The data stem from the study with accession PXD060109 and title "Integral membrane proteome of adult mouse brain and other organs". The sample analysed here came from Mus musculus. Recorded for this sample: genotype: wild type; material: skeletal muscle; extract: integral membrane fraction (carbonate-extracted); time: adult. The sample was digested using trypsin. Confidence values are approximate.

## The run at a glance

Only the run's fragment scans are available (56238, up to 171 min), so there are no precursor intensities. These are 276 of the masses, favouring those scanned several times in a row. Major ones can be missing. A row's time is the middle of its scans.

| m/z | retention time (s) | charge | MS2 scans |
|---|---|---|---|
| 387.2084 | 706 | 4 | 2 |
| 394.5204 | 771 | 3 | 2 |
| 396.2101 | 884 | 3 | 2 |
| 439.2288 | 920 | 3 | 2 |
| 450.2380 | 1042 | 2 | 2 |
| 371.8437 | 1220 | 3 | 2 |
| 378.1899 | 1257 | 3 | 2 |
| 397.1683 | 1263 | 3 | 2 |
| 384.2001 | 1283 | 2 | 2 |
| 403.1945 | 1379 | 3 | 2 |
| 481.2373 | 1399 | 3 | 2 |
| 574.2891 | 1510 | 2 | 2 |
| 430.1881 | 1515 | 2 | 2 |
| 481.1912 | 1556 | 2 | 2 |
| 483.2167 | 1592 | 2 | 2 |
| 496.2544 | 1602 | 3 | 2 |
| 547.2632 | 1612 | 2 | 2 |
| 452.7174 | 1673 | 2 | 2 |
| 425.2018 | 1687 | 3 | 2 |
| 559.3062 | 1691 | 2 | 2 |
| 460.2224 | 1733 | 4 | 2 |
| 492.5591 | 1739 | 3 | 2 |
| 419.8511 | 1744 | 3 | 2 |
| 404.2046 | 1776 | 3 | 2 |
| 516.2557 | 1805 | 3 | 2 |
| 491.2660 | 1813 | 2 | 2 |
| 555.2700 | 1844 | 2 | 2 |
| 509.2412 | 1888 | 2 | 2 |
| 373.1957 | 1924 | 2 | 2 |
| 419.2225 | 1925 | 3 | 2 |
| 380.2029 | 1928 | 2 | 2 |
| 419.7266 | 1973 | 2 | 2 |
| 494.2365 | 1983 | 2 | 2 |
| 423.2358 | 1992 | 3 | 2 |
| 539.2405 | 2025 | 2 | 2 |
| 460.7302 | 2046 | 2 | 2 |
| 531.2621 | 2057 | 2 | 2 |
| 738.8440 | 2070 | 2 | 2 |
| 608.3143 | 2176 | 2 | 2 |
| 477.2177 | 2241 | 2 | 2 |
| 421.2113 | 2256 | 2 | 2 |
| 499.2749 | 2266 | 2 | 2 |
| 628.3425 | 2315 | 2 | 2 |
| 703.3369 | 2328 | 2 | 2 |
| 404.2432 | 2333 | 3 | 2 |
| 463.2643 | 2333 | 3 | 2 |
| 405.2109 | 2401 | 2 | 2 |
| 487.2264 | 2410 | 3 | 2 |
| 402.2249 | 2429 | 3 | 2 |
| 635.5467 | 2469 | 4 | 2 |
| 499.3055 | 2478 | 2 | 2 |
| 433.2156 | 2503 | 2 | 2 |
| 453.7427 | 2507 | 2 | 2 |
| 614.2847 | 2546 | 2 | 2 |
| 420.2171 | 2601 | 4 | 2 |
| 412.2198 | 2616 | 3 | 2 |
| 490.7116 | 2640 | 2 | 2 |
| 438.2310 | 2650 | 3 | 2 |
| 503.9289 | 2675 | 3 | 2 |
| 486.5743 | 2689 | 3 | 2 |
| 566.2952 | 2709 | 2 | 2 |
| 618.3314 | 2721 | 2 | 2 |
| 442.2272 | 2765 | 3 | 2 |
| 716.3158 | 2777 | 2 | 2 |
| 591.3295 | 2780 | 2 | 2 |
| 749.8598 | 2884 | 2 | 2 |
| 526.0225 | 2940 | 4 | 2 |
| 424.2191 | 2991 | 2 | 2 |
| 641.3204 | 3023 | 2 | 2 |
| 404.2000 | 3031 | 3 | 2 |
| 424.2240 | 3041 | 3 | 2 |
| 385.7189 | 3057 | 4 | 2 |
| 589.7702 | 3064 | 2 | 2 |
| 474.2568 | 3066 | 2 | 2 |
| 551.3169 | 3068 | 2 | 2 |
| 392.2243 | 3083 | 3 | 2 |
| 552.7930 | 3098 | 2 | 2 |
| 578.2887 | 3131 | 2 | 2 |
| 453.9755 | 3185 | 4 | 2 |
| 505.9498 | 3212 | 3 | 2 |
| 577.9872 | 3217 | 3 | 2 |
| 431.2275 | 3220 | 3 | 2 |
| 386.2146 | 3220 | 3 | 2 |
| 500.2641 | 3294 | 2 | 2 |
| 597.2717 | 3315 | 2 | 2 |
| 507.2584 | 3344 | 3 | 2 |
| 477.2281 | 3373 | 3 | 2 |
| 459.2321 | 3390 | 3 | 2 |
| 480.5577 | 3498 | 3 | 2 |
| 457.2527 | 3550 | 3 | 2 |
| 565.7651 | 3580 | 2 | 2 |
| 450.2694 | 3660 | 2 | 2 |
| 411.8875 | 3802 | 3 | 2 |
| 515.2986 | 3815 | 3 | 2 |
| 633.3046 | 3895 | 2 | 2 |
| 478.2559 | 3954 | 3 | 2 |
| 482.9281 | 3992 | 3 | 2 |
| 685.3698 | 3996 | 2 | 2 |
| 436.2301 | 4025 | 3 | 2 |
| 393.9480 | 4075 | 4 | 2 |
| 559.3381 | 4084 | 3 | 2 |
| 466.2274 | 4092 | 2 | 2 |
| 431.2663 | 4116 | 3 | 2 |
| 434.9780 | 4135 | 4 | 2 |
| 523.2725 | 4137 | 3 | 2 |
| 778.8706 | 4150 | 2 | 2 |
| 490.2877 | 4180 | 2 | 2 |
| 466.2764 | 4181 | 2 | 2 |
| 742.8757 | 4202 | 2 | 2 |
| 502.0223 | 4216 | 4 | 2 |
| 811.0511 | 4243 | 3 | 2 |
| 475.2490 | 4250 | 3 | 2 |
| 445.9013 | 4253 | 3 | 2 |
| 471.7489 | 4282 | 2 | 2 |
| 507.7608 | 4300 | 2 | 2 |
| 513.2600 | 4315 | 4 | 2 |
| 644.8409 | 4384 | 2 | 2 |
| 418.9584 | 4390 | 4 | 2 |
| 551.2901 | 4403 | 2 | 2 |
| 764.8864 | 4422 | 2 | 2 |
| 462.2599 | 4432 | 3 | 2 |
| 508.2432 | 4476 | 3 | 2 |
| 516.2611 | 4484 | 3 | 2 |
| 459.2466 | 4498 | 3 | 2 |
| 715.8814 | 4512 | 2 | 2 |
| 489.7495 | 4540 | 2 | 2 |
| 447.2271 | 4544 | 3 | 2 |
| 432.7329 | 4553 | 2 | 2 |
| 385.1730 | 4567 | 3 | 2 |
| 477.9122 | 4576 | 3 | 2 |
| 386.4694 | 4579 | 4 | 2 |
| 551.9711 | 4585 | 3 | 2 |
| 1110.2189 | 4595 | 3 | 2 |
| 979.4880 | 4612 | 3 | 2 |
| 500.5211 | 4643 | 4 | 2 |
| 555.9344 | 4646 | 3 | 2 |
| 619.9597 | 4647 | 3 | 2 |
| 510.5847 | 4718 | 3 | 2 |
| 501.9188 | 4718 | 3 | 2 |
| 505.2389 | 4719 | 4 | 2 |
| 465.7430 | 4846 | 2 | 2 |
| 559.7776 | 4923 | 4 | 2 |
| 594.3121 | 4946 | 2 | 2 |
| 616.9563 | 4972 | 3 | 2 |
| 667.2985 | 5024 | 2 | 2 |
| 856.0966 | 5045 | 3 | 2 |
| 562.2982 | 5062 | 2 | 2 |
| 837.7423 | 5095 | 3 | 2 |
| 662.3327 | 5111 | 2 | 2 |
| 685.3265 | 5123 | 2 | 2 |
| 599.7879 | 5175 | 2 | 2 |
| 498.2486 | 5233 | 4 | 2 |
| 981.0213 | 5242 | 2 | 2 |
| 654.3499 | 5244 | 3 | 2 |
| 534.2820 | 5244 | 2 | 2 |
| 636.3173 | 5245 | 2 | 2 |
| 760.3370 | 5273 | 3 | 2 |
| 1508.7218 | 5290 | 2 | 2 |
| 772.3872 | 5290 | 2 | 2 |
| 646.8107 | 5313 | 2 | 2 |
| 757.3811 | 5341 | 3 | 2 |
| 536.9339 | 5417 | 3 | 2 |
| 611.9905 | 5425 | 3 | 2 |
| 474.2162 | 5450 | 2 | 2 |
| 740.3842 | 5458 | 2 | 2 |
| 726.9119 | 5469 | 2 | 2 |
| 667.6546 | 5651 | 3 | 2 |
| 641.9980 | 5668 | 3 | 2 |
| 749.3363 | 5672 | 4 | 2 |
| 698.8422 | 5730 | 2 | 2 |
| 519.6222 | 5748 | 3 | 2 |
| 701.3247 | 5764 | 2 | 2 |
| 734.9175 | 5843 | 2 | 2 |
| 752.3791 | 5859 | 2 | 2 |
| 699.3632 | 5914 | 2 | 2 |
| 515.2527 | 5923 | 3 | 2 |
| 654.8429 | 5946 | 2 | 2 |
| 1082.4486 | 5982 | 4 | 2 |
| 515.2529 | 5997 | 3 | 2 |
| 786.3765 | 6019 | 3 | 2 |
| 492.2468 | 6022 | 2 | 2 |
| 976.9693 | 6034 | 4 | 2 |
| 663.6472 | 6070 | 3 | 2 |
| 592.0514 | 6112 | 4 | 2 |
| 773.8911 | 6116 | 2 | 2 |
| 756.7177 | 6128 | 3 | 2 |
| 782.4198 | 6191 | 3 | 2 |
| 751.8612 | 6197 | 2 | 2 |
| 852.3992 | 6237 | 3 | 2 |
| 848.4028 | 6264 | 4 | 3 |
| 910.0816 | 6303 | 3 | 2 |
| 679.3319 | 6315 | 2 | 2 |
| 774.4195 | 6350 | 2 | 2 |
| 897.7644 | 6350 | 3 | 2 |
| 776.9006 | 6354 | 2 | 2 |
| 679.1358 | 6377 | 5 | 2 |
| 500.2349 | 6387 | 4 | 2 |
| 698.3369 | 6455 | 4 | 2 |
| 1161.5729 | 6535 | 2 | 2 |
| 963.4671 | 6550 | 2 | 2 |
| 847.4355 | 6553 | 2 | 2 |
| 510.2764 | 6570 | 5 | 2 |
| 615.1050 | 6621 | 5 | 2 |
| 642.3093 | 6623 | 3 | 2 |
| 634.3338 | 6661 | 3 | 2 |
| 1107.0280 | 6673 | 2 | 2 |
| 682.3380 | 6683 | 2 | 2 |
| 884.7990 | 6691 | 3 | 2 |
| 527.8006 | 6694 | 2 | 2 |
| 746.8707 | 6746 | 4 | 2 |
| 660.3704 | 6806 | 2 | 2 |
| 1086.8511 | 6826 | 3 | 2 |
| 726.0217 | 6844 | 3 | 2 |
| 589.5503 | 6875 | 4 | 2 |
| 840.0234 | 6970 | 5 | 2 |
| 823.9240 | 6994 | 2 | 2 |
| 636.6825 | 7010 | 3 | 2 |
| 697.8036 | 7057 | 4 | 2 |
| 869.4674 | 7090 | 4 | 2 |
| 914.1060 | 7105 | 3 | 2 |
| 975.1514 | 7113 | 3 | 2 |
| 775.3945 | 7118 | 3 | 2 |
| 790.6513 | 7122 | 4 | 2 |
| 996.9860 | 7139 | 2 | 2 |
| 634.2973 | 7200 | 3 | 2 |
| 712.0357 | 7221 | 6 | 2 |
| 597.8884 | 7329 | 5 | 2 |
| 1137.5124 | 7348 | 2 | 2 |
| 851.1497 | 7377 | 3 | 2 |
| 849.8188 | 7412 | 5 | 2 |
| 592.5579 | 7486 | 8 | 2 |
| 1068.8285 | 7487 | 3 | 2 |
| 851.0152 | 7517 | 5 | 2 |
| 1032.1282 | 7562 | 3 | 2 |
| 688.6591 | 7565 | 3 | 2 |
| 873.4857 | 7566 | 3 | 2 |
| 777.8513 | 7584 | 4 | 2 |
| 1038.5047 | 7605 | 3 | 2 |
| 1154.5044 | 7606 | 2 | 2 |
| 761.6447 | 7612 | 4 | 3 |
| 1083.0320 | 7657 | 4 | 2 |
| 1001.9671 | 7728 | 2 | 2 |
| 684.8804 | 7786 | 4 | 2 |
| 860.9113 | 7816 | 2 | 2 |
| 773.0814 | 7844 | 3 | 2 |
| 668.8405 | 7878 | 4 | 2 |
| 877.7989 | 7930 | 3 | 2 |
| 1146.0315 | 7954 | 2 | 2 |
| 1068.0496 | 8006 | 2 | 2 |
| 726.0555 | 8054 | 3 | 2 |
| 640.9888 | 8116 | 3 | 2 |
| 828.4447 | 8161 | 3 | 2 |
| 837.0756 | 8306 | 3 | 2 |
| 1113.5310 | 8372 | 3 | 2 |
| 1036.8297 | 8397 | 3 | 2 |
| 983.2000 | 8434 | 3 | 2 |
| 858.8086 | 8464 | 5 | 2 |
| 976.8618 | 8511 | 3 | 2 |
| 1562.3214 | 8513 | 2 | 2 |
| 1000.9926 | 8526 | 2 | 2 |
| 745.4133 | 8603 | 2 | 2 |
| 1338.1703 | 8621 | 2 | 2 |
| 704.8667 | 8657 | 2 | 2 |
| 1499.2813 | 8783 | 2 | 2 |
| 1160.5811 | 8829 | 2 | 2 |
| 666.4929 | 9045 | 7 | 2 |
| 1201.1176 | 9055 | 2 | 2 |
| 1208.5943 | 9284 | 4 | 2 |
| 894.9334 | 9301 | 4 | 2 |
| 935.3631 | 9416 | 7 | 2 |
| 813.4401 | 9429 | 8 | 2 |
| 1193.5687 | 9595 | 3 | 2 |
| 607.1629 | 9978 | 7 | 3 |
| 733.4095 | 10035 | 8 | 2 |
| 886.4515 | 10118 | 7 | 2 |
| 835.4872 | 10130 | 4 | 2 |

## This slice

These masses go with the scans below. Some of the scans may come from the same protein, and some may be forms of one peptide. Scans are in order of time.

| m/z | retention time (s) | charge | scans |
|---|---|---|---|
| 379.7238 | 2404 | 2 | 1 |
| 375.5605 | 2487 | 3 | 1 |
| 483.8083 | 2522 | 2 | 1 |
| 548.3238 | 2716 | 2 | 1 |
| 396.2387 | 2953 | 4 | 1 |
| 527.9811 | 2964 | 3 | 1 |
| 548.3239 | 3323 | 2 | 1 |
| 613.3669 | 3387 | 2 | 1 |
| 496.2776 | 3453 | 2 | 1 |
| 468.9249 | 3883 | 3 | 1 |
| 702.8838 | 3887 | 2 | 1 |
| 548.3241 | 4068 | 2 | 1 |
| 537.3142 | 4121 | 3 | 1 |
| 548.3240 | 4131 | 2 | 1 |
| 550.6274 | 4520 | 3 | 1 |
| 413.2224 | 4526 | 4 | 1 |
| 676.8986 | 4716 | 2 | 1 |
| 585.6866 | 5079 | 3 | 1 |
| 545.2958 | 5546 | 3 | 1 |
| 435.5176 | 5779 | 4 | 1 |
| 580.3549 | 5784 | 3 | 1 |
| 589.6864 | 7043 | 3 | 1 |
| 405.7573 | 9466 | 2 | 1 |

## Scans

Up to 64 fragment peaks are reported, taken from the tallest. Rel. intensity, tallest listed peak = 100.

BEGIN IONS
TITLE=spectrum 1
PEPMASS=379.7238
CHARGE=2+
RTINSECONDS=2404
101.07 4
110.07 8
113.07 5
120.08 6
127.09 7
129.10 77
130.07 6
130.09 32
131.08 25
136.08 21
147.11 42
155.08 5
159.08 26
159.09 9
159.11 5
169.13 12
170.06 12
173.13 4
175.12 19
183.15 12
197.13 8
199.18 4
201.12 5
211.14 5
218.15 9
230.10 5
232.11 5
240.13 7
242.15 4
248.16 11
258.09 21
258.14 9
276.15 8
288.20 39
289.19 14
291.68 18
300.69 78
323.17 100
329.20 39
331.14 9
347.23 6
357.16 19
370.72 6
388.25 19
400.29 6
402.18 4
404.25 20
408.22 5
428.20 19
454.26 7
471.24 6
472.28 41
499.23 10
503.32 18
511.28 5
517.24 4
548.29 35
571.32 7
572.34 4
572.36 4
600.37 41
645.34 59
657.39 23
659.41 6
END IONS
Fragment assignments:
- y1 +K, 147.11
- y2 +E, 276.15
- y3 +K, 404.25
- y4 +V, 503.32
- y5 +P, 600.37
- y5^2+, 300.69
- y6 +G, 657.39
- y6^2+, 329.20
- b2 +TG, 159.08
- b5^2+ +PVK, 242.15
- y1-H2O, 129.10
- y1-NH3, 130.09
- y2-H2O, 258.14
- y5-H2O^2+, 291.68
- a2, 131.08
- precursor-H2O^2+, 370.72
- internal-PVKE, 454.26
Top hit: TGPVKEK
P(correct): 99%

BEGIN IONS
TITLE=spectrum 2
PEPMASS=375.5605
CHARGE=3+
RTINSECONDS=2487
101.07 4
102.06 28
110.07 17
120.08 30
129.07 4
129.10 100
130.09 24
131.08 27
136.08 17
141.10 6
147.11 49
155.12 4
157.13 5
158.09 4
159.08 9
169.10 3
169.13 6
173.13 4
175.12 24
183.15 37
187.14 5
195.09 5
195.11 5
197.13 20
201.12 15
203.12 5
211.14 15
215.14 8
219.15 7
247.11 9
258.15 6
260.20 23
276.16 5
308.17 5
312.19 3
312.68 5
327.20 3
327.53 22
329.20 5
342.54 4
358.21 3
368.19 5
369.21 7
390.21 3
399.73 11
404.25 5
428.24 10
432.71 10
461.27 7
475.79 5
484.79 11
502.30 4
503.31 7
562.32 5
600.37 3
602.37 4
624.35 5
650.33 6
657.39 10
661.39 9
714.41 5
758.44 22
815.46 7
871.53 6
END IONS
Fragment assignments:
- y1 +K, 147.11
- y2 +E, 276.16
- y3 +K(cam), 461.27
- y5 +PV, 657.39
- y5^2+, 329.20
- y6 +G, 714.41
- y7 +T, 815.46
- y9^3+ +PL, 342.54
- b2 +VP, 197.13
- y1-H2O, 129.10
- y1-NH3, 130.09
- y2-H2O, 258.15
- a2, 169.13
- internal-PLT, 312.19
- internal-PLTG, 369.21
- imm. E, 102.06
Top hit: VPLTGPVK(cam)EK
P(correct): 60%
Alternative assignments: (cam)-VPLTGPVKEK 15%; something unlisted 25%
The peaks do not settle the modification site.

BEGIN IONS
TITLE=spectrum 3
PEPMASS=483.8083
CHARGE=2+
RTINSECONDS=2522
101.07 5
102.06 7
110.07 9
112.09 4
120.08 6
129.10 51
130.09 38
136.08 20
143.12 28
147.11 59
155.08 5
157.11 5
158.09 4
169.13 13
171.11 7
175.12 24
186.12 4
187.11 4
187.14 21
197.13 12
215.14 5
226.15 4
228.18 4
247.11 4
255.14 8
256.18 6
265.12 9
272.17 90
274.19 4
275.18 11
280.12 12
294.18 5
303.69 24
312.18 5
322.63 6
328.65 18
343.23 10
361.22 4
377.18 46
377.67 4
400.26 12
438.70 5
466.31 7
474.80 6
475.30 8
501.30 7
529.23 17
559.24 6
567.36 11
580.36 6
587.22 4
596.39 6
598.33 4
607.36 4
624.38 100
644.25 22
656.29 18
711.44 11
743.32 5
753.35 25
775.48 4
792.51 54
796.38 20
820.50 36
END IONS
Fragment assignments:
- y1 +K, 147.11
- y3 +PV, 343.23
- y4 +G, 400.26
- y5 +T, 501.30
- y7 +PL, 711.44
- b2 +RV, 256.18
- b4 +PL, 466.31
- b5 +T, 567.36
- b6 +G, 624.38
- b7^2+ +P, 361.22
- b8 +V, 820.50
- y1-H2O, 129.10
- y1-NH3, 130.09
- b5-H2O^2+, 275.18
- b6-NH3, 607.36
- b6-H2O^2+, 303.69
- a2, 228.18
- a6, 596.39
- a8, 792.51
- precursor-H2O^2+, 474.80
- precursor-NH3^2+, 475.30
- internal-GP, 155.08
- internal-VP-CO, 169.13
- internal-LT-CO, 187.14
- internal-VP, 197.13
- internal-LT, 215.14
- imm. R-NH3, 112.09
Top hit: RVPLTGPVK
P(correct): 99%

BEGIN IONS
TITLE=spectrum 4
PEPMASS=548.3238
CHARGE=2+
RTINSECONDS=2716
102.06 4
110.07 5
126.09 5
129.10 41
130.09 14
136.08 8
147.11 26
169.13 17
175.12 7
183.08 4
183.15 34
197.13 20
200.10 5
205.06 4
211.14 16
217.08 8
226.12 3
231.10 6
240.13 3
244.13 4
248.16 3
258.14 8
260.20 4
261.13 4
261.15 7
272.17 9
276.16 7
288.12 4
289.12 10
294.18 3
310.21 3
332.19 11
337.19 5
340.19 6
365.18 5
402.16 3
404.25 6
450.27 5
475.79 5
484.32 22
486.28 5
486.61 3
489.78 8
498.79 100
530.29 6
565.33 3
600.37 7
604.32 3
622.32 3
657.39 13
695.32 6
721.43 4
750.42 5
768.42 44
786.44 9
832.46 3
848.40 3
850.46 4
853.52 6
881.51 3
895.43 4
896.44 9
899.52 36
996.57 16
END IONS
Relative to scan 1, the neutral mass is about 337.20 Da heavier. Shared peaks include that scan's y1, y2, y3, y5 and y6.
Fragment assignments:
- y1 +K, 147.11
- y2 +E, 276.16
- y3 +K, 404.25
- y5 +PV, 600.37
- y6 +G, 657.39
- y7 +T(fo), 786.44
- y8 +L, 899.52
- y8^2+, 450.27
- y9 +P, 996.57
- y9^2+, 498.79
- b2 +VP, 197.13
- b3 +L, 310.21
- y1-H2O, 129.10
- y1-NH3, 130.09
- y2-H2O, 258.14
- y7-H2O, 768.42
- y8-H2O, 881.51
- y9-H2O^2+, 489.78
- a2, 169.13
- internal-PL-CO, 183.15
- internal-PL, 211.14
- internal-PLT(fo), 340.19
- imm. E, 102.06
Top hit: VPLT(fo)GPVKEK
P(correct): 90%

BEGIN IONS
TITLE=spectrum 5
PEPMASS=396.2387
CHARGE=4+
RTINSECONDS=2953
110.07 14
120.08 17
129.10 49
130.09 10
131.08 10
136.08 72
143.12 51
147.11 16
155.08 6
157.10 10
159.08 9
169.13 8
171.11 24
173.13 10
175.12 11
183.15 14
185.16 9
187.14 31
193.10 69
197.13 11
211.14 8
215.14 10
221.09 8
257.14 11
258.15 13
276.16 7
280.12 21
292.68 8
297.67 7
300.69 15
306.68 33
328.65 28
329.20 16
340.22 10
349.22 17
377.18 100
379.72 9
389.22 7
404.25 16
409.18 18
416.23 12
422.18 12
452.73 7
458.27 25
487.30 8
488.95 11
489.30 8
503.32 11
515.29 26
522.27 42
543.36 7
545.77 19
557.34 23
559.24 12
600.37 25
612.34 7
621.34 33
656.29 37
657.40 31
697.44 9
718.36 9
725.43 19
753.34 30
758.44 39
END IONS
Against scan 1, this peptide measures about 823.49 Da heavier. The peaks in common include scan 1's y1, y2, y3, y4, y5, y5^2+, y6 and y6^2+.
Fragment assignments:
- y1 +K, 147.11
- y2 +E, 276.16
- y3 +K, 404.25
- y4 +V, 503.32
- y5 +P, 600.37
- y5^2+, 300.69
- y6 +G, 657.40
- y6^2+, 329.20
- y7 +T, 758.44
- y7^2+, 379.72
- b2 +VG, 157.10
- b3 +T, 258.15
- b5 +TR, 515.29
- y1-NH3, 130.09
- a2, 129.10
- a5, 487.30
- internal-GTTR, 416.23
- internal-TTRV, 458.27
Top hit: VGTTRVPLTGPVKEK
P(correct): 99%
Further peaks fit a co-eluting peptide: GYTLPPHC(cam)SR, 3+, precursor 396.53. Ions: y1 175.12, b2 221.09, y3 422.18, y4 559.24, y5 656.29, y6 753.34

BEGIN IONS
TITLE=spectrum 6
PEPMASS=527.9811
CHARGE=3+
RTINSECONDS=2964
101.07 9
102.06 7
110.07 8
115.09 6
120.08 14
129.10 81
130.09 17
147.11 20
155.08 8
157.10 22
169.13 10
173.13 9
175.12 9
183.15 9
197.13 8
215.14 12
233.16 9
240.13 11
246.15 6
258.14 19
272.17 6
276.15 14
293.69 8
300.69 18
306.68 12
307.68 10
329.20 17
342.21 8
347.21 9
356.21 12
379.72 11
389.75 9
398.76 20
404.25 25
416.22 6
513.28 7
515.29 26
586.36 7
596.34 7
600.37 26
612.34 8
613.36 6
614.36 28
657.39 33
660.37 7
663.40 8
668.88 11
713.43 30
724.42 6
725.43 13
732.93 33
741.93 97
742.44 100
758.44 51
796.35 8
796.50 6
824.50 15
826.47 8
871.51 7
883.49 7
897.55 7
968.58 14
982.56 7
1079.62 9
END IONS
The same neutral mass as scan 5, in a different charge state and at about the same time. Shared peaks include scan 5's y2, y3, y5, y5^2+, y6, y6^2+, y7 and y7^2+.
Fragment assignments:
- y1 +K, 147.11
- y2 +E, 276.15
- y3 +K, 404.25
- y5 +PV, 600.37
- y5^2+, 300.69
- y6 +G, 657.39
- y6^2+, 329.20
- y7 +T, 758.44
- y7^2+, 379.72
- y9 +PL, 968.58
- y13^2+, 713.43
- y14^2+ +G, 741.93
- b2 +VG, 157.10
- b3 +T, 258.14
- b5 +TR, 515.29
- b6 +V, 614.36
- b6^2+, 307.68
- b7^2+ +P, 356.21
- b8 +L, 824.50
- b10 +TG, 982.56
- b11 +P, 1079.62
- y1-NH3, 130.09
- y14-H2O^2+, 732.93
- b3-H2O, 240.13
- b7-H2O^2+, 347.21
- a2, 129.10
- a6, 586.36
- a8, 796.50
- internal-GP, 155.08
- internal-VP-CO, 169.13
- internal-VP, 197.13
- internal-LT, 215.14
- internal-GTTR, 416.22
- imm. E, 102.06
- y14^2+ isotope, 742.44
Top hit: VGTTRVPLTGPVKEK
P(correct): 99%

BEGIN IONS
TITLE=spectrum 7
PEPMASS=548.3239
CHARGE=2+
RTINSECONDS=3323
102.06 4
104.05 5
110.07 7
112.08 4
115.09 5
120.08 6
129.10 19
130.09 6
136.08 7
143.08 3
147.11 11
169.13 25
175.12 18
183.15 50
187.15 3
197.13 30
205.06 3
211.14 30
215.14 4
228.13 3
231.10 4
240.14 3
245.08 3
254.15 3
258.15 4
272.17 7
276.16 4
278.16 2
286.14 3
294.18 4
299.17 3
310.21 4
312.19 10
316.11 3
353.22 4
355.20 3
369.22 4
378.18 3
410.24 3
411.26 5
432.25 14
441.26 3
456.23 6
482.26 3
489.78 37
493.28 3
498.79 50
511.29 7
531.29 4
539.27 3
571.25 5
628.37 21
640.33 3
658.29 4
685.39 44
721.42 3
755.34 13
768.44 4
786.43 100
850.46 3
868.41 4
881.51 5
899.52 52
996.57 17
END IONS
The same precursor as scan 4, but 10 min later. A modification may sit on another residue here, which would move the fragments between the two sites. Shared peaks include scan 4's b2, b3, y1, y2, y7, y8, y9 and y9^2+.
Fragment assignments:
- y1 +K, 147.11
- y2 +E, 276.16
- y3 +K(fo), 432.25
- y5 +PV, 628.37
- y6 +G, 685.39
- y7 +T, 786.43
- y8 +L, 899.52
- y9 +P, 996.57
- y9^2+, 498.79
- b2 +VP, 197.13
- b3 +L, 310.21
- b4 +T, 411.26
- y1-H2O, 129.10
- y1-NH3, 130.09
- y2-H2O, 258.15
- y8-H2O, 881.51
- y8-H2O^2+, 441.26
- y9-H2O^2+, 489.78
- a2, 169.13
- internal-PL-CO, 183.15
- internal-LT-CO, 187.15
- internal-PL, 211.14
- internal-LT, 215.14
- internal-K(fo)E, 286.14
- internal-PLT-H2O, 294.18
- internal-PLT, 312.19
- internal-PVK(fo), 353.22
- internal-TGPV, 355.20
- internal-PLTG, 369.22
- internal-GPVK(fo), 410.24
- internal-PVK(fo)E, 482.26
- imm. E, 102.06
Top hit: VPLTGPVK(fo)EK
P(correct): 90%

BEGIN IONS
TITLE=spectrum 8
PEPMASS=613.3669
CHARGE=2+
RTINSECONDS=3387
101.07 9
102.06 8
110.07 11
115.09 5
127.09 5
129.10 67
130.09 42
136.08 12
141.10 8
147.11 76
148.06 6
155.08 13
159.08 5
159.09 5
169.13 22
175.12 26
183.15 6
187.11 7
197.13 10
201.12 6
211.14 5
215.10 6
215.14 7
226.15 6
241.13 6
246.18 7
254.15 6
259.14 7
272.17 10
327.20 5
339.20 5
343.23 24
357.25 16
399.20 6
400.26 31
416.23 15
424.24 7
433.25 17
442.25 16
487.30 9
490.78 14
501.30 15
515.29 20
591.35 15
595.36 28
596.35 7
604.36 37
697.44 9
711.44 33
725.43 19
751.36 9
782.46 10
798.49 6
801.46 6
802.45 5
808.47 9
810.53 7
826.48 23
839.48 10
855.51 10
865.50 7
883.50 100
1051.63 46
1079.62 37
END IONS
Against scan 3, the neutral mass is about 259.12 Da heavier. The peaks in common include that scan's y1, y3, y4, y5 and y7. Shifted by that mass, divided by the ion's charge: that scan's b2 to 515.29 (b5 here), b4 to 725.43 (b7 here), b5 to 826.48 (b8 here), b6 to 883.50 (b9 here), b7^2+ to 490.78 (b10^2+ here).
Fragment assignments:
- y1 +K, 147.11
- y2 +V, 246.18
- y3 +P, 343.23
- y4 +G, 400.26
- y5 +T, 501.30
- y7 +PL, 711.44
- b2 +GT, 159.08
- b4 +TR, 416.23
- b5 +V, 515.29
- b7 +PL, 725.43
- b8 +T, 826.48
- b9 +G, 883.50
- b9^2+, 442.25
- b10^2+ +P, 490.78
- b11 +V, 1079.62
- y1-H2O, 129.10
- y1-NH3, 130.09
- b4-NH3, 399.20
- b8-H2O, 808.47
- b9-H2O, 865.50
- b9-H2O^2+, 433.25
- a5, 487.30
- a7, 697.44
- a8, 798.49
- a9, 855.51
- a11, 1051.63
- precursor-H2O^2+, 604.36
- internal-GP-CO, 127.09
- internal-GP, 155.08
- internal-VP-CO, 169.13
- internal-PL-CO, 183.15
- internal-VP, 197.13
- internal-PL, 211.14
- internal-LT, 215.14
- internal-GPV, 254.15
Top hit: GTTRVPLTGPVK
P(correct): 99%

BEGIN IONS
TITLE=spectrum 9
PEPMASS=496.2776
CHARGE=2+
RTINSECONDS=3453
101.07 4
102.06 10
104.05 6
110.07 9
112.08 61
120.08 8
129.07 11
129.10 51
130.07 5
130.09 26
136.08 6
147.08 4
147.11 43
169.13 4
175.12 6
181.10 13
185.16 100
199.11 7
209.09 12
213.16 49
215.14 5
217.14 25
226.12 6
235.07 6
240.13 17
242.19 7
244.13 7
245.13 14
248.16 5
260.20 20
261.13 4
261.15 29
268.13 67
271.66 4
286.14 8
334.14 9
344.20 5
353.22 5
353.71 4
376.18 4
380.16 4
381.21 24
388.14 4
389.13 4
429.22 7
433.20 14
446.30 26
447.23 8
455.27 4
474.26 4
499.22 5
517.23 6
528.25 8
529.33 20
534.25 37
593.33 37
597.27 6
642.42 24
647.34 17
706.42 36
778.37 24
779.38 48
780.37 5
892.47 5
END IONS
Fragment assignments:
- y1 +K, 147.11
- y2 +I, 260.20
- y4 +SV, 446.30
- y5 +M(ox), 593.33
- y6 +I, 706.42
- y6^2+, 353.71
- b2 +EK(fo), 286.14
- y1-H2O, 129.10
- y1-NH3, 130.09
- y2-H2O, 242.19
- y4-NH3^2+, 215.14
- y5-CH4SO, 529.33
- y6-CH4SO, 642.42
- b2-H2O, 268.13
- b3-H2O, 381.21
- b4-H2O, 528.25
- a1, 102.06
- internal-M(ox)SV, 334.14
- internal-IM(ox)SV, 447.23
- imm. M, 104.05
Top hit: EK(fo)IM(ox)SVIK
P(correct): 80%
Alternative assignments: (fo)-EKIM(ox)SVIK 5%
The peaks do not settle the modification site.

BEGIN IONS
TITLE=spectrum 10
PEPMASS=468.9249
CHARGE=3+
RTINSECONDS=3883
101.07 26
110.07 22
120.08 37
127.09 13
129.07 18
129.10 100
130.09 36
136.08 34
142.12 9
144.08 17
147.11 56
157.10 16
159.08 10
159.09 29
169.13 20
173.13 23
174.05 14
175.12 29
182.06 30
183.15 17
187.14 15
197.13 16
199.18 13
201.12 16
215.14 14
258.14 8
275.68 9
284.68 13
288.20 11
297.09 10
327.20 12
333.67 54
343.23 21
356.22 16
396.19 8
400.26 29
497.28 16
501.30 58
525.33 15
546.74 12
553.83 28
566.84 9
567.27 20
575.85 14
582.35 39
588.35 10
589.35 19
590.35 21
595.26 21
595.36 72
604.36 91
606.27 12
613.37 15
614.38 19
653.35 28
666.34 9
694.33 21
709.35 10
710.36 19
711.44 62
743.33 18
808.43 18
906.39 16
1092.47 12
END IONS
Against scan 6, this peptide measures about 177.17 Da lighter. The peaks in common include scan 6's b2, b3 and y1. Shifted by that mass, divided by the ion's charge: that scan's y14^2+ to 653.35 (y12^2+ here).
Fragment assignments:
- y1 +K, 147.11
- y3 +PV, 343.23
- y4 +G, 400.26
- y5 +T, 501.30
- y6 +L, 614.38
- y7 +P, 711.44
- y7^2+, 356.22
- y12^2+, 653.35
- b2 +VG, 157.10
- b3 +T, 258.14
- b5 +T(ph)R, 595.26
- b6 +V, 694.33
- b7^2+ +P, 396.19
- y1-NH3, 130.09
- y10-H3PO4^2+, 525.33
- y11-H3PO4^2+, 575.85
- y12-H3PO4^2+, 604.36
- b5-H3PO4, 497.28
- a2, 129.10
- a5, 567.27
- internal-GT, 159.08
- internal-VP-CO, 169.13
- internal-LT-CO, 187.14
- internal-VP, 197.13
- internal-LT, 215.14
Top hit: VGTT(ph)RVPLTGPVK
P(correct): 95%

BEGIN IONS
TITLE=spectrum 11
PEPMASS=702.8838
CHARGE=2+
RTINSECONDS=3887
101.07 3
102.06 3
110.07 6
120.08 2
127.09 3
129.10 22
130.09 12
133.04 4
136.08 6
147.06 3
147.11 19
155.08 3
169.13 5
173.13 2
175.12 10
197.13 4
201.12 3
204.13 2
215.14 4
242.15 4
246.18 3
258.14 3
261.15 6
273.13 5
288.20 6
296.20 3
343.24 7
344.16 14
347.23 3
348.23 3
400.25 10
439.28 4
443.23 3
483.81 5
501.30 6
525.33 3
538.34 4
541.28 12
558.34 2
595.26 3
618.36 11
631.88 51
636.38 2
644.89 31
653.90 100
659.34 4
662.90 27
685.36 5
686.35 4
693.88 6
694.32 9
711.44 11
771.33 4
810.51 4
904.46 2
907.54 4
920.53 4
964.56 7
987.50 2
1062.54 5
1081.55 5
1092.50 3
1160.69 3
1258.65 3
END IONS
Same neutral mass as scan 10, at another charge and at about the same time. Recurring here: that scan's b3, b5, b6, y1, y3, y4, y5 and y7.
Fragment assignments:
- y1 +K, 147.11
- y2 +V, 246.18
- y3 +P, 343.24
- y4 +G, 400.25
- y5 +T, 501.30
- y7 +PL, 711.44
- y8 +V, 810.51
- y9^2+ +R, 483.81
- b3 +VGT, 258.14
- b5 +T(ph)R, 595.26
- b6 +V, 694.32
- b8 +PL, 904.46
- b10 +TG, 1062.54
- b12 +PV, 1258.65
- y1-NH3, 130.09
- y10-H3PO4^2+, 525.33
- b9-H3PO4, 907.54
- b9-H2O, 987.50
- b10-H3PO4, 964.56
- b12-H3PO4, 1160.69
- a2, 129.10
- precursor-H3PO4^2+, 653.90
- precursor-H2O^2+, 693.88
- internal-GP-CO, 127.09
- internal-GP, 155.08
- internal-VP-CO, 169.13
- internal-VP, 197.13
- internal-LT, 215.14
Top hit: VGTT(ph)RVPLTGPVK
P(correct): 95%

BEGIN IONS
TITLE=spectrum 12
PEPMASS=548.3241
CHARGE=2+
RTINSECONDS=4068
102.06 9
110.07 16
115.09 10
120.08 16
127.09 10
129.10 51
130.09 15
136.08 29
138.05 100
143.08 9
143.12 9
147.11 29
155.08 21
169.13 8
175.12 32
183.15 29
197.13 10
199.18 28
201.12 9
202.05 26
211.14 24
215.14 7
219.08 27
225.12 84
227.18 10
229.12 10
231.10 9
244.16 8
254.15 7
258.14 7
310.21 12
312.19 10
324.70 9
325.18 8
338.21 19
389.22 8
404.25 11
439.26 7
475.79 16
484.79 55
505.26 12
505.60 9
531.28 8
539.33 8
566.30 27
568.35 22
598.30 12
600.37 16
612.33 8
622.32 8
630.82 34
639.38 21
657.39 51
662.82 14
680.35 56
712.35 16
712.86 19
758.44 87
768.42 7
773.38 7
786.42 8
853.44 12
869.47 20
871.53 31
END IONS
The same precursor as scan 4, but 23 min later. A modification may sit on another residue here, which would move the fragments between the two sites. Shared peaks include scan 4's y1, y3, y5 and y6.
Fragment assignments:
- y1 +K, 147.11
- y3 +KE, 404.25
- y5 +PV, 600.37
- y6 +G, 657.39
- y7 +T, 758.44
- y8 +L, 871.53
- y9^2+ +P, 484.79
- b2 +(fo)-VP, 225.12
- b3 +L, 338.21
- b4 +T, 439.26
- y1-H2O, 129.10
- y1-NH3, 130.09
- y2-H2O, 258.14
- y6-H2O, 639.38
- y9-H2O^2+, 475.79
- a2, 197.13
- a3, 310.21
- internal-GPV, 254.15
- internal-PLT, 312.19
- imm. E, 102.06
Top hit: (fo)-VPLTGPVKEK
P(correct): 85%
Alternative assignments: something unlisted 15%

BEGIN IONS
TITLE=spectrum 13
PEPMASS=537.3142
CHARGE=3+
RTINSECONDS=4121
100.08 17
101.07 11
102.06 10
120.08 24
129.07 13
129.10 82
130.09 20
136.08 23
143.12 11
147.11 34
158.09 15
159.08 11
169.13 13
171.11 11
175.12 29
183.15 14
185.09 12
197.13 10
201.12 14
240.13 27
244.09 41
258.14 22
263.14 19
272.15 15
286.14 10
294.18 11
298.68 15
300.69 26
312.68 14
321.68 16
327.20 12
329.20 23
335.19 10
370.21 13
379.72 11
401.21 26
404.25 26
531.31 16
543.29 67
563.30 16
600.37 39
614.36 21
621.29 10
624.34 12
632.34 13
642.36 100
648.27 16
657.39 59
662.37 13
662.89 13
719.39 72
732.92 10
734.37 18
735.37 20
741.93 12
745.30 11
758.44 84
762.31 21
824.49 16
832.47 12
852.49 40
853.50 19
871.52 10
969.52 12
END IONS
Compared with scan 5, the neutral mass is about 28.00 Da heavier. The peaks in common include that scan's y1, y3, y5, y5^2+, y6, y6^2+, y7 and y7^2+. Moved by the same mass: scan 5's b2 to 185.09, b3 to 286.14, b5 to 543.29.
Fragment assignments:
- y1 +K, 147.11
- y3 +KE, 404.25
- y5 +PV, 600.37
- y5^2+, 300.69
- y6 +G, 657.39
- y6^2+, 329.20
- y7 +T, 758.44
- y7^2+, 379.72
- y8 +L, 871.52
- y12^2+, 662.89
- y14^2+ +GT, 741.93
- b2 +(fo)-VG, 185.09
- b3 +T, 286.14
- b5 +TR, 543.29
- b5^2+, 272.15
- b6 +V, 642.36
- b6^2+, 321.68
- b7^2+ +P, 370.21
- b8 +L, 852.49
- y1-H2O, 129.10
- y1-NH3, 130.09
- b5-H2O^2+, 263.14
- b6-H2O, 624.34
- b6-H2O^2+, 312.68
- a1, 100.08
- a3, 258.14
- a6, 614.36
- a8, 824.49
- precursor-H2O^3+, 531.31
- internal-GT, 159.08
- internal-VP-CO, 169.13
- internal-VP, 197.13
- imm. E, 102.06
Top hit: (fo)-VGTTRVPLTGPVKEK
P(correct): 90%

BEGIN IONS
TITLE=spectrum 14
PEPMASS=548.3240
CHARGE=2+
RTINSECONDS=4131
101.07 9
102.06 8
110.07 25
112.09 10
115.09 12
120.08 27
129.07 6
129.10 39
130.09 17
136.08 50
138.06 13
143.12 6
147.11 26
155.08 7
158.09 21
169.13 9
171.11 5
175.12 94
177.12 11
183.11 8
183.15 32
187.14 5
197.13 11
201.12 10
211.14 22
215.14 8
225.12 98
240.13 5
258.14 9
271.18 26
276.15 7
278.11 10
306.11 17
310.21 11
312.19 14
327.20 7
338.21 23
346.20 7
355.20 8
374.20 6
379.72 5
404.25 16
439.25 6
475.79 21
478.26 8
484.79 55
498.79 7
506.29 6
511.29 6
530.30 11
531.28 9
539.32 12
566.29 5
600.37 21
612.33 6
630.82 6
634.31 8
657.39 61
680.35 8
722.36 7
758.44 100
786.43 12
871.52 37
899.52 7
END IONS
The same precursor as scan 12. The peaks in common include scan 12's b4, y1, y3, y5, y6, y7, y8 and y9^2+.
Fragment assignments:
- y1 +K, 147.11
- y2 +E, 276.15
- y3 +K, 404.25
- y5 +PV, 600.37
- y6 +G, 657.39
- y7 +T, 758.44
- y7^2+, 379.72
- y8 +L, 871.52
- y9^2+ +P, 484.79
- b2 +(fo)-VP, 225.12
- b3 +L, 338.21
- b4 +T, 439.25
- y1-H2O, 129.10
- y1-NH3, 130.09
- y2-H2O, 258.14
- y9-H2O^2+, 475.79
- b5-H2O, 478.26
- a2, 197.13
- a3, 310.21
- precursor-H2O^2+, 539.32
- internal-GP, 155.08
- internal-PL-CO, 183.15
- internal-LT-CO, 187.14
- internal-PL, 211.14
- internal-LT, 215.14
- internal-PLT, 312.19
- internal-TGPV, 355.20
- imm. E, 102.06
Top hit: (fo)-VPLTGPVKEK
P(correct): 85%
Alternative assignments: something unlisted 15%

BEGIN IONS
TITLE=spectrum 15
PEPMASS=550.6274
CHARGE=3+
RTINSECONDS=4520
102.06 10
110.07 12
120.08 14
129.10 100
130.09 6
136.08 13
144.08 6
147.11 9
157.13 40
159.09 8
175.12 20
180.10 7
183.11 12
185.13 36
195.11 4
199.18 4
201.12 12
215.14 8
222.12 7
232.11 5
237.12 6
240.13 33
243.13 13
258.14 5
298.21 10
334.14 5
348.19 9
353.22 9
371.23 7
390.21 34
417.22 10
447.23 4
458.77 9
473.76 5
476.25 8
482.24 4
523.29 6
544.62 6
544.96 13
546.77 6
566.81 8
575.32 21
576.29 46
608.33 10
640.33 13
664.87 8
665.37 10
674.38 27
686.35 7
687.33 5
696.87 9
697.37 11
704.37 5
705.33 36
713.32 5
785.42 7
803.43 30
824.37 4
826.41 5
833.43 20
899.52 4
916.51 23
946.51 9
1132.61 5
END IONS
Fragment assignments:
- y1 +R, 175.12
- y4 +GTG, 390.21
- y5 +W, 576.29
- y6 +E, 705.33
- y7 +K, 833.43
- y7^2+, 417.22
- y8 +I, 946.51
- y8^2+, 473.76
- y9^2+ +V, 523.29
- y10 +S, 1132.61
- y10^2+, 566.81
- y11^2+ +M(ox), 640.33
- y12^2+ +I, 696.87
- b2 +EK, 258.14
- b3 +I, 371.23
- b6 +M(ox)SV, 704.37
- y11-CH4SO^2+, 608.33
- y12-CH4SO^2+, 664.87
- b2-H2O, 240.13
- b3-H2O, 353.22
- b6-H2O, 686.35
- a1, 102.06
- precursor-H2O^3+, 544.62
- internal-M(ox)SV, 334.14
- internal-IM(ox)SV, 447.23
- imm. W, 159.09
- y12-CH4SO^2+ isotope, 665.37
- y12^2+ isotope, 697.37
Top hit: EKIM(ox)SVIKEWGTGR
P(correct): 99%

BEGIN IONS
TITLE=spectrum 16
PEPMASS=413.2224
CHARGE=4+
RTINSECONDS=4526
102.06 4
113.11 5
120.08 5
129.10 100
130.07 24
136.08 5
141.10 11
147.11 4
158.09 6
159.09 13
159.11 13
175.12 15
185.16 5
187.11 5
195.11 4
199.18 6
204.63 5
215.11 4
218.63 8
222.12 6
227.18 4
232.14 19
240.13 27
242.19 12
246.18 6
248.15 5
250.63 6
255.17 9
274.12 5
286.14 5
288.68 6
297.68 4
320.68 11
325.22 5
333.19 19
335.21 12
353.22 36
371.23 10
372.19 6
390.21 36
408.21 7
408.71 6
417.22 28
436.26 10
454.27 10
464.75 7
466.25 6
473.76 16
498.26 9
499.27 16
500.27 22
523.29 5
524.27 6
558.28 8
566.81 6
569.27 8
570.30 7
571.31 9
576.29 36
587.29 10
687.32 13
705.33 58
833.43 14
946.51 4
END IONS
Same neutral mass as scan 15, in a different charge state and at about the same time. Recurring here: that scan's y5, y6, y7, y7^2+, y8, y8^2+, y9^2+ and y10^2+.
Fragment assignments:
- y1 +R, 175.12
- y2 +G, 232.14
- y3 +T, 333.19
- y4 +G, 390.21
- y5 +W, 576.29
- y6 +E, 705.33
- y7 +K, 833.43
- y7^2+, 417.22
- y8 +I, 946.51
- y8^2+, 473.76
- y9^2+ +V, 523.29
- y10^2+ +S, 566.81
- b3 +EKI, 371.23
- y1-NH3, 158.09
- y2-NH3, 215.11
- y5-H2O, 558.28
- y6-H2O, 687.32
- y7-H2O^2+, 408.21
- b2-H2O, 240.13
- b3-H2O, 353.22
- b4-CH4SO, 454.27
- b4-H2O^2+, 250.63
- b5-H2O, 587.29
- a1, 102.06
- internal-SV-CO, 159.11
- internal-SV, 187.11
- internal-KI, 242.19
- imm. W, 159.09
Top hit: EKIM(ox)SVIKEWGTGR
P(correct): 99%

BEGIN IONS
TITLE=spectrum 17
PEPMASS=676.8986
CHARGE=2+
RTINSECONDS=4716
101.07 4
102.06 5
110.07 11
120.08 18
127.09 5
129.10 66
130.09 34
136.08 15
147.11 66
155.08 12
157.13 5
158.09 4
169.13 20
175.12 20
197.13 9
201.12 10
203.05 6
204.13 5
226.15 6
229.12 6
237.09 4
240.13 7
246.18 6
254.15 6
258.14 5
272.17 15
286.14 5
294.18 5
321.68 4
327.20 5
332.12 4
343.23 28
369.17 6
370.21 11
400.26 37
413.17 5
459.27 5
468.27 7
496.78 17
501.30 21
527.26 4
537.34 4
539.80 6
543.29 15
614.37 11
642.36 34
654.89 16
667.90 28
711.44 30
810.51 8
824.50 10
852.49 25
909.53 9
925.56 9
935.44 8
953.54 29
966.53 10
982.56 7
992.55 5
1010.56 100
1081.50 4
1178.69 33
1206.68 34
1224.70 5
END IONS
Relative to scan 13, the neutral mass is about 257.14 Da lighter. Shared peaks include that scan's b3, b5, b6, b6^2+, b7^2+, b8 and y1. Shifted by that mass: that scan's y5 to 343.23 (y3 here), y6 to 400.26 (y4 here), y7 to 501.30 (y5 here).
Fragment assignments:
- y1 +K, 147.11
- y2 +V, 246.18
- y3 +P, 343.23
- y4 +G, 400.26
- y5 +T, 501.30
- y7 +PL, 711.44
- y8 +V, 810.51
- b3 +(fo)-VGT, 286.14
- b5 +TR, 543.29
- b6 +V, 642.36
- b6^2+, 321.68
- b7^2+ +P, 370.21
- b8 +L, 852.49
- b9 +T, 953.54
- b10 +G, 1010.56
- b12 +PV, 1206.68
- y1-H2O, 129.10
- y1-NH3, 130.09
- b4-H2O, 369.17
- b10-H2O, 992.55
- b10-H2O^2+, 496.78
- a3, 258.14
- a8, 824.50
- a12, 1178.69
- internal-GP-CO, 127.09
- internal-GP, 155.08
- internal-VP-CO, 169.13
- internal-VP, 197.13
- internal-GPV, 254.15
Top hit: (fo)-VGTTRVPLTGPVK
P(correct): 65%
Alternative assignments: VGTT(fo)RVPLTGPVK 15%; something unlisted 20%
The peaks do not settle the modification site.

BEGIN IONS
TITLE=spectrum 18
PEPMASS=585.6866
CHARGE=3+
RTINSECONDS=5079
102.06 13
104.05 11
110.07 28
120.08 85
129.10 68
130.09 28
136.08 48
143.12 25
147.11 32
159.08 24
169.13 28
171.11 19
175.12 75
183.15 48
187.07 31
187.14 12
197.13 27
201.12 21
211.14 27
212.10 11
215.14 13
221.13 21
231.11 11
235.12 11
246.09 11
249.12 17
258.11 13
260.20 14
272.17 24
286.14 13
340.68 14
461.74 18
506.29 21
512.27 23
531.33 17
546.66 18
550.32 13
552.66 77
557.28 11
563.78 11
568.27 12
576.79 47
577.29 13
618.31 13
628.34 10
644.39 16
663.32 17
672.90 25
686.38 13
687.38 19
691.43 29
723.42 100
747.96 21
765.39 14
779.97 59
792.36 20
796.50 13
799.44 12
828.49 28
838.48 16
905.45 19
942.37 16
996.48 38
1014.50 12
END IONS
Relative to scan 7, this peptide measures about 659.40 Da heavier. Shared peaks include scan 7's b2 and y1. Moved by the same mass, divided by the ion's charge: that scan's y9^2+ to 828.49 (y15^2+ here).
Fragment assignments:
- y1 +K, 147.11
- y2 +I, 260.20
- y11^2+, 644.39
- y12^2+ +G, 672.90
- y13^2+ +T, 723.42
- y14^2+ +L, 779.97
- y15^2+ +P, 828.49
- y15^3+, 552.66
- b2 +VP, 197.13
- y1-H2O, 129.10
- y1-NH3, 130.09
- y4-NH3^2+, 215.14
- y13-CH4SO^2+, 691.43
- y14-CH4SO^2+, 747.96
- a2, 169.13
- imm. E, 102.06
- imm. M, 104.05
Top hit: VPLTGPVKEKIM(ox)SVIK
P(correct): 90%

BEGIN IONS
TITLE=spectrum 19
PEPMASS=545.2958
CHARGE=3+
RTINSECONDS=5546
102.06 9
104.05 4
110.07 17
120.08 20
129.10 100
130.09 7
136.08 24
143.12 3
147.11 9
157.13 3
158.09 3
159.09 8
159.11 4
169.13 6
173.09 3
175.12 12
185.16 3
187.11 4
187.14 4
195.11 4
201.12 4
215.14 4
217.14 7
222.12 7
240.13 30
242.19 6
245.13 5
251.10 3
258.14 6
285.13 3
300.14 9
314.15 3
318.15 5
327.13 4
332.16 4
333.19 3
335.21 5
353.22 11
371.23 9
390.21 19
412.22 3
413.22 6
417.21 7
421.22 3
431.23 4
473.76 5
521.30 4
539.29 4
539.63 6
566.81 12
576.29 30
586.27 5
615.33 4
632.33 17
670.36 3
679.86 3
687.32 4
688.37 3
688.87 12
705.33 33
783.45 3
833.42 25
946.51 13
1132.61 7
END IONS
Relative to scan 15, this peptide measures about 15.99 Da lighter. Shared peaks include scan 15's y5, y6, y7, y7^2+, y8, y8^2+, y10 and y10^2+. Moved by the same mass, divided by the ion's charge: that scan's b6 to 688.37, y11^2+ to 632.33, y12^2+ to 688.87.
Fragment assignments:
- y1 +R, 175.12
- y3 +TG, 333.19
- y4 +G, 390.21
- y5 +W, 576.29
- y6 +E, 705.33
- y7 +K, 833.42
- y7^2+, 417.21
- y8 +I, 946.51
- y8^2+, 473.76
- y10 +SV, 1132.61
- y10^2+, 566.81
- y11^2+ +M, 632.33
- y12^2+ +I, 688.87
- b2 +EK, 258.14
- b3 +I, 371.23
- b6 +MSV, 688.37
- y1-NH3, 158.09
- y6-H2O, 687.32
- y12-H2O^2+, 679.86
- b2-H2O, 240.13
- b3-H2O, 353.22
- b6-H2O, 670.36
- a1, 102.06
- precursor-H2O^3+, 539.29
- internal-SV-CO, 159.11
- internal-SV, 187.11
- internal-IM-CO, 217.14
- internal-KI, 242.19
- internal-IM, 245.13
- internal-MSV-H2O, 300.14
- internal-IMS-H2O, 314.15
- internal-MSV, 318.15
- internal-IMS, 332.16
- internal-IMSV, 431.23
- imm. M, 104.05
- imm. W, 159.09
- precursor-H2O^3+ isotope, 539.63
Top hit: EKIMSVIKEWGTGR
P(correct): 99%

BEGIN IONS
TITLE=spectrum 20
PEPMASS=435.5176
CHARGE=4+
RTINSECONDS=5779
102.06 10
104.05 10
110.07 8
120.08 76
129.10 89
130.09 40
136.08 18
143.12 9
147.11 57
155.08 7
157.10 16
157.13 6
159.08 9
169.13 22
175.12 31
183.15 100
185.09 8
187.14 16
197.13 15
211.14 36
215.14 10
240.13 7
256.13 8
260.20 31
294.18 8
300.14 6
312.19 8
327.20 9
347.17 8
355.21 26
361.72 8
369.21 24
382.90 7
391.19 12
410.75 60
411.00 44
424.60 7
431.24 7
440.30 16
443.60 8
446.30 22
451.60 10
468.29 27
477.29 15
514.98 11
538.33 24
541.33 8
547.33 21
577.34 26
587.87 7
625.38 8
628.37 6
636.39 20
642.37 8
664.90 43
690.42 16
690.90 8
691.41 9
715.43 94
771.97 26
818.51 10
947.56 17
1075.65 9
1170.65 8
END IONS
Against scan 18, this peptide measures about 16.00 Da lighter. Recurring here: scan 18's b2, y1 and y2. Moved by the same mass, divided by the ion's charge: that scan's y11^2+ to 636.39, y12^2+ to 664.90, y13^2+ to 715.43, y14^2+ to 771.97, y15^3+ to 547.33.
Fragment assignments:
- y1 +K, 147.11
- y2 +I, 260.20
- y4 +SV, 446.30
- y5 +M, 577.34
- y6 +I, 690.42
- y7 +K, 818.51
- y8 +E, 947.56
- y9 +K, 1075.65
- y9^2+, 538.33
- y10^2+ +V, 587.87
- y11^2+ +P, 636.39
- y11^3+, 424.60
- y12^2+ +G, 664.90
- y12^3+, 443.60
- y13^2+ +T, 715.43
- y13^3+, 477.29
- y14^2+ +L, 771.97
- y14^3+, 514.98
- y15^3+ +P, 547.33
- y15^4+, 410.75
- b2 +VP, 197.13
- b13^2+, 690.90
- y1-H2O, 129.10
- y1-NH3, 130.09
- y4-NH3^2+, 215.14
- a2, 169.13
- internal-GP, 155.08
- internal-TG, 159.08
- internal-PL-CO, 183.15
- internal-PL, 211.14
- internal-TGP, 256.13
- internal-PLT-H2O, 294.18
- internal-PLT, 312.19
- internal-PLTG, 369.21
- imm. E, 102.06
- imm. M, 104.05
- y15^4+ isotope, 411.00
Top hit: VPLTGPVKEKIMSVIK
P(correct): 99%

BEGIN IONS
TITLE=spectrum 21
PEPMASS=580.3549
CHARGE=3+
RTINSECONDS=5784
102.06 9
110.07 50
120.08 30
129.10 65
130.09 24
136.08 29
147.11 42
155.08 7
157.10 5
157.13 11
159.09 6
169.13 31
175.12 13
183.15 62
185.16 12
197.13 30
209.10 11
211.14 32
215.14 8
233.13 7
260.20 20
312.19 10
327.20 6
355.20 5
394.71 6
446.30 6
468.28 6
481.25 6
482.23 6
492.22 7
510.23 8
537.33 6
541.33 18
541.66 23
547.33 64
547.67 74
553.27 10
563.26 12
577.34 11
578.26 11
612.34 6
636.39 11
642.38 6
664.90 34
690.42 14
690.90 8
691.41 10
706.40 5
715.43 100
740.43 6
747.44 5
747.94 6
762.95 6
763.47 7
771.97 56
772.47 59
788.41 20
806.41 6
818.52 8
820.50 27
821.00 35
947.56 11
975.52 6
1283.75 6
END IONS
The same neutral mass as scan 20, at another charge and at about the same time. Recurring here: that scan's y6, y7, y8, y11^2+, y12^2+, y13^2+, y14^2+ and y15^3+.
Fragment assignments:
- y1 +K, 147.11
- y2 +I, 260.20
- y4 +SV, 446.30
- y5 +M, 577.34
- y6 +I, 690.42
- y7 +K, 818.52
- y8 +E, 947.56
- y11^2+ +PVK, 636.39
- y12^2+ +G, 664.90
- y13^2+ +T, 715.43
- y14^2+ +L, 771.97
- y15^2+ +P, 820.50
- y15^3+, 547.33
- b2 +VP, 197.13
- b5 +LTG, 468.28
- b13^2+, 690.90
- b14^2+ +V, 740.43
- y1-H2O, 129.10
- y1-NH3, 130.09
- y4-NH3^2+, 215.14
- a2, 169.13
- internal-GP, 155.08
- internal-PL-CO, 183.15
- internal-PL, 211.14
- internal-PLT, 312.19
- internal-TGPV, 355.20
- imm. E, 102.06
- y15^3+ isotope, 547.67
- y14^2+ isotope, 772.47
- y15^2+ isotope, 821.00
Top hit: VPLTGPVKEKIMSVIK
P(correct): 99%

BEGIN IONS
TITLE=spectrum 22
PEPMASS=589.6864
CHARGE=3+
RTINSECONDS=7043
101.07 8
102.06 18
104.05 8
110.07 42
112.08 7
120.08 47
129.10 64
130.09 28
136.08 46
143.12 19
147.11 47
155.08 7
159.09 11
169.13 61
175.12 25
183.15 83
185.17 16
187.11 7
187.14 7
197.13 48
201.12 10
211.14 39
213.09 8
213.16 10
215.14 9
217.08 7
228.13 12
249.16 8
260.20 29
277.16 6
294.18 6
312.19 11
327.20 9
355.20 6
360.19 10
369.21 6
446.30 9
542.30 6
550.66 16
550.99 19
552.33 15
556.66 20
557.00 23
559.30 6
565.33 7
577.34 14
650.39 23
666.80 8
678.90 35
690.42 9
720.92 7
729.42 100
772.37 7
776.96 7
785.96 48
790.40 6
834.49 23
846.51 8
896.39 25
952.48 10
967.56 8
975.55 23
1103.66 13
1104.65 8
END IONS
Compared with scan 21, the neutral mass is about 27.99 Da heavier. Shared peaks include scan 21's b2, y1, y2, y4, y5 and y6. Moved by the same mass, divided by the ion's charge: that scan's y7 to 846.51, y8 to 975.55, y11^2+ to 650.39, y12^2+ to 678.90, y13^2+ to 729.42.
Fragment assignments:
- y1 +K, 147.11
- y2 +I, 260.20
- y4 +SV, 446.30
- y5 +M, 577.34
- y6 +I, 690.42
- y7 +K(fo), 846.51
- y8 +E, 975.55
- y9 +K, 1103.66
- y9^2+, 552.33
- y11^2+ +PV, 650.39
- y12^2+ +G, 678.90
- y13^2+ +T, 729.42
- y14^2+ +L, 785.96
- y15^2+ +P, 834.49
- y15^3+, 556.66
- b2 +VP, 197.13
- b6, 565.33
- y1-H2O, 129.10
- y1-NH3, 130.09
- y4-NH3^2+, 215.14
- y14-H2O^2+, 776.96
- a2, 169.13
- internal-GP, 155.08
- internal-PL-CO, 183.15
- internal-VI-CO, 185.17
- internal-SV, 187.11
- internal-PL, 211.14
- internal-VI, 213.16
- internal-TGPV, 355.20
- internal-PLTG, 369.21
- imm. E, 102.06
- imm. M, 104.05
- y15^3+ isotope, 557.00
Top hit: VPLTGPVKEK(fo)IMSVIK
P(correct): 90%

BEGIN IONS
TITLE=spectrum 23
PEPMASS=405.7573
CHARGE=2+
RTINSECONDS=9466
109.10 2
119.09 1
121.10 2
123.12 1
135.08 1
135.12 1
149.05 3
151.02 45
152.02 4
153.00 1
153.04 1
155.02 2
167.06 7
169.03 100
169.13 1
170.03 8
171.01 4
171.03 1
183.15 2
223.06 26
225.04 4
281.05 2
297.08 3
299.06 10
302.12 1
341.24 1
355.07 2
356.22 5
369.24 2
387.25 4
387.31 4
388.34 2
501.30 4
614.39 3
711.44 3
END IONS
Compared with scan 4, this peptide measures about 285.13 Da lighter. Moved by the same mass, divided by the ion's charge: that scan's y7 to 501.30 (y5 here), y8 to 614.39 (y6 here), y9 to 711.44 (y7 here), y9^2+ to 356.22 (y7^2+ here).
Fragment assignments:
- y5, 501.30
- y6 +L, 614.39
- y7 +P, 711.44
- y7^2+, 356.22
- a2, 169.13
Top hit: VPLTGPVK
P(correct): 60%
Alternative assignments: something unlisted 40%

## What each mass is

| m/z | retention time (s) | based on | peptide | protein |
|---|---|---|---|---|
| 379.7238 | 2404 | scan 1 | TGPVKEK | Atp2a1 |
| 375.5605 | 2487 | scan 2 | VPLTGPVK(cam)EK (uncertain) | Atp2a1, if the peptide is right |
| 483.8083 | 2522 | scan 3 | RVPLTGPVK | Atp2a1 |
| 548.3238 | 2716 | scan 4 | VPLT(fo)GPVKEK | Atp2a1 |
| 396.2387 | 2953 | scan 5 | VGTTRVPLTGPVKEK | Atp2a1 |
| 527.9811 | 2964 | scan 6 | VGTTRVPLTGPVKEK | Atp2a1 |
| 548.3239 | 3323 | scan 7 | VPLTGPVK(fo)EK | Atp2a1 |
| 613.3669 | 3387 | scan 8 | GTTRVPLTGPVK | Atp2a1 |
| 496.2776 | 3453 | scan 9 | EK(fo)IM(ox)SVIK (site uncertain) | Atp2a1 |
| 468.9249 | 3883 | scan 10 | VGTT(ph)RVPLTGPVK | Atp2a1 |
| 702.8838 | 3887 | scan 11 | VGTT(ph)RVPLTGPVK | Atp2a1 |
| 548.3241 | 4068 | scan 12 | (fo)-VPLTGPVKEK | Atp2a1 |
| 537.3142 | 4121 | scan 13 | (fo)-VGTTRVPLTGPVKEK | Atp2a1 |
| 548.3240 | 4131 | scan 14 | (fo)-VPLTGPVKEK | Atp2a1 |
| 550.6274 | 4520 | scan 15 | EKIM(ox)SVIKEWGTGR | Atp2a1 |
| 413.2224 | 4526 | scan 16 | EKIM(ox)SVIKEWGTGR | Atp2a1 |
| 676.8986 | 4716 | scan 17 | (fo)-VGTTRVPLTGPVK (site uncertain) | Atp2a1 |
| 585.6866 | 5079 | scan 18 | VPLTGPVKEKIM(ox)SVIK | Atp2a1 |
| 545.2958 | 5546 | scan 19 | EKIMSVIKEWGTGR | Atp2a1 |
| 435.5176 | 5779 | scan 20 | VPLTGPVKEKIMSVIK | Atp2a1 |
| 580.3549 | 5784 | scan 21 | VPLTGPVKEKIMSVIK | Atp2a1 |
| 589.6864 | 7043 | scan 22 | VPLTGPVKEK(fo)IMSVIK | Atp2a1 |
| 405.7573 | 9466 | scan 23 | VPLTGPVK (uncertain) | Atp2a1, if the peptide is right |

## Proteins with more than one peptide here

- Scans 1, 3, 4, 5, 6, 7, 8, 9, 10, 11, 12, 13, 14, 15, 16, 17, 18, 19, 20, 21 and 22: 9 peptides of Sarcoplasmic/endoplasmic reticulum calcium ATPase 1 (Atp2a1, Q8R429). These scans cover residues 530-556 of its 994 residues. Scans 2 and 23 may belong here too.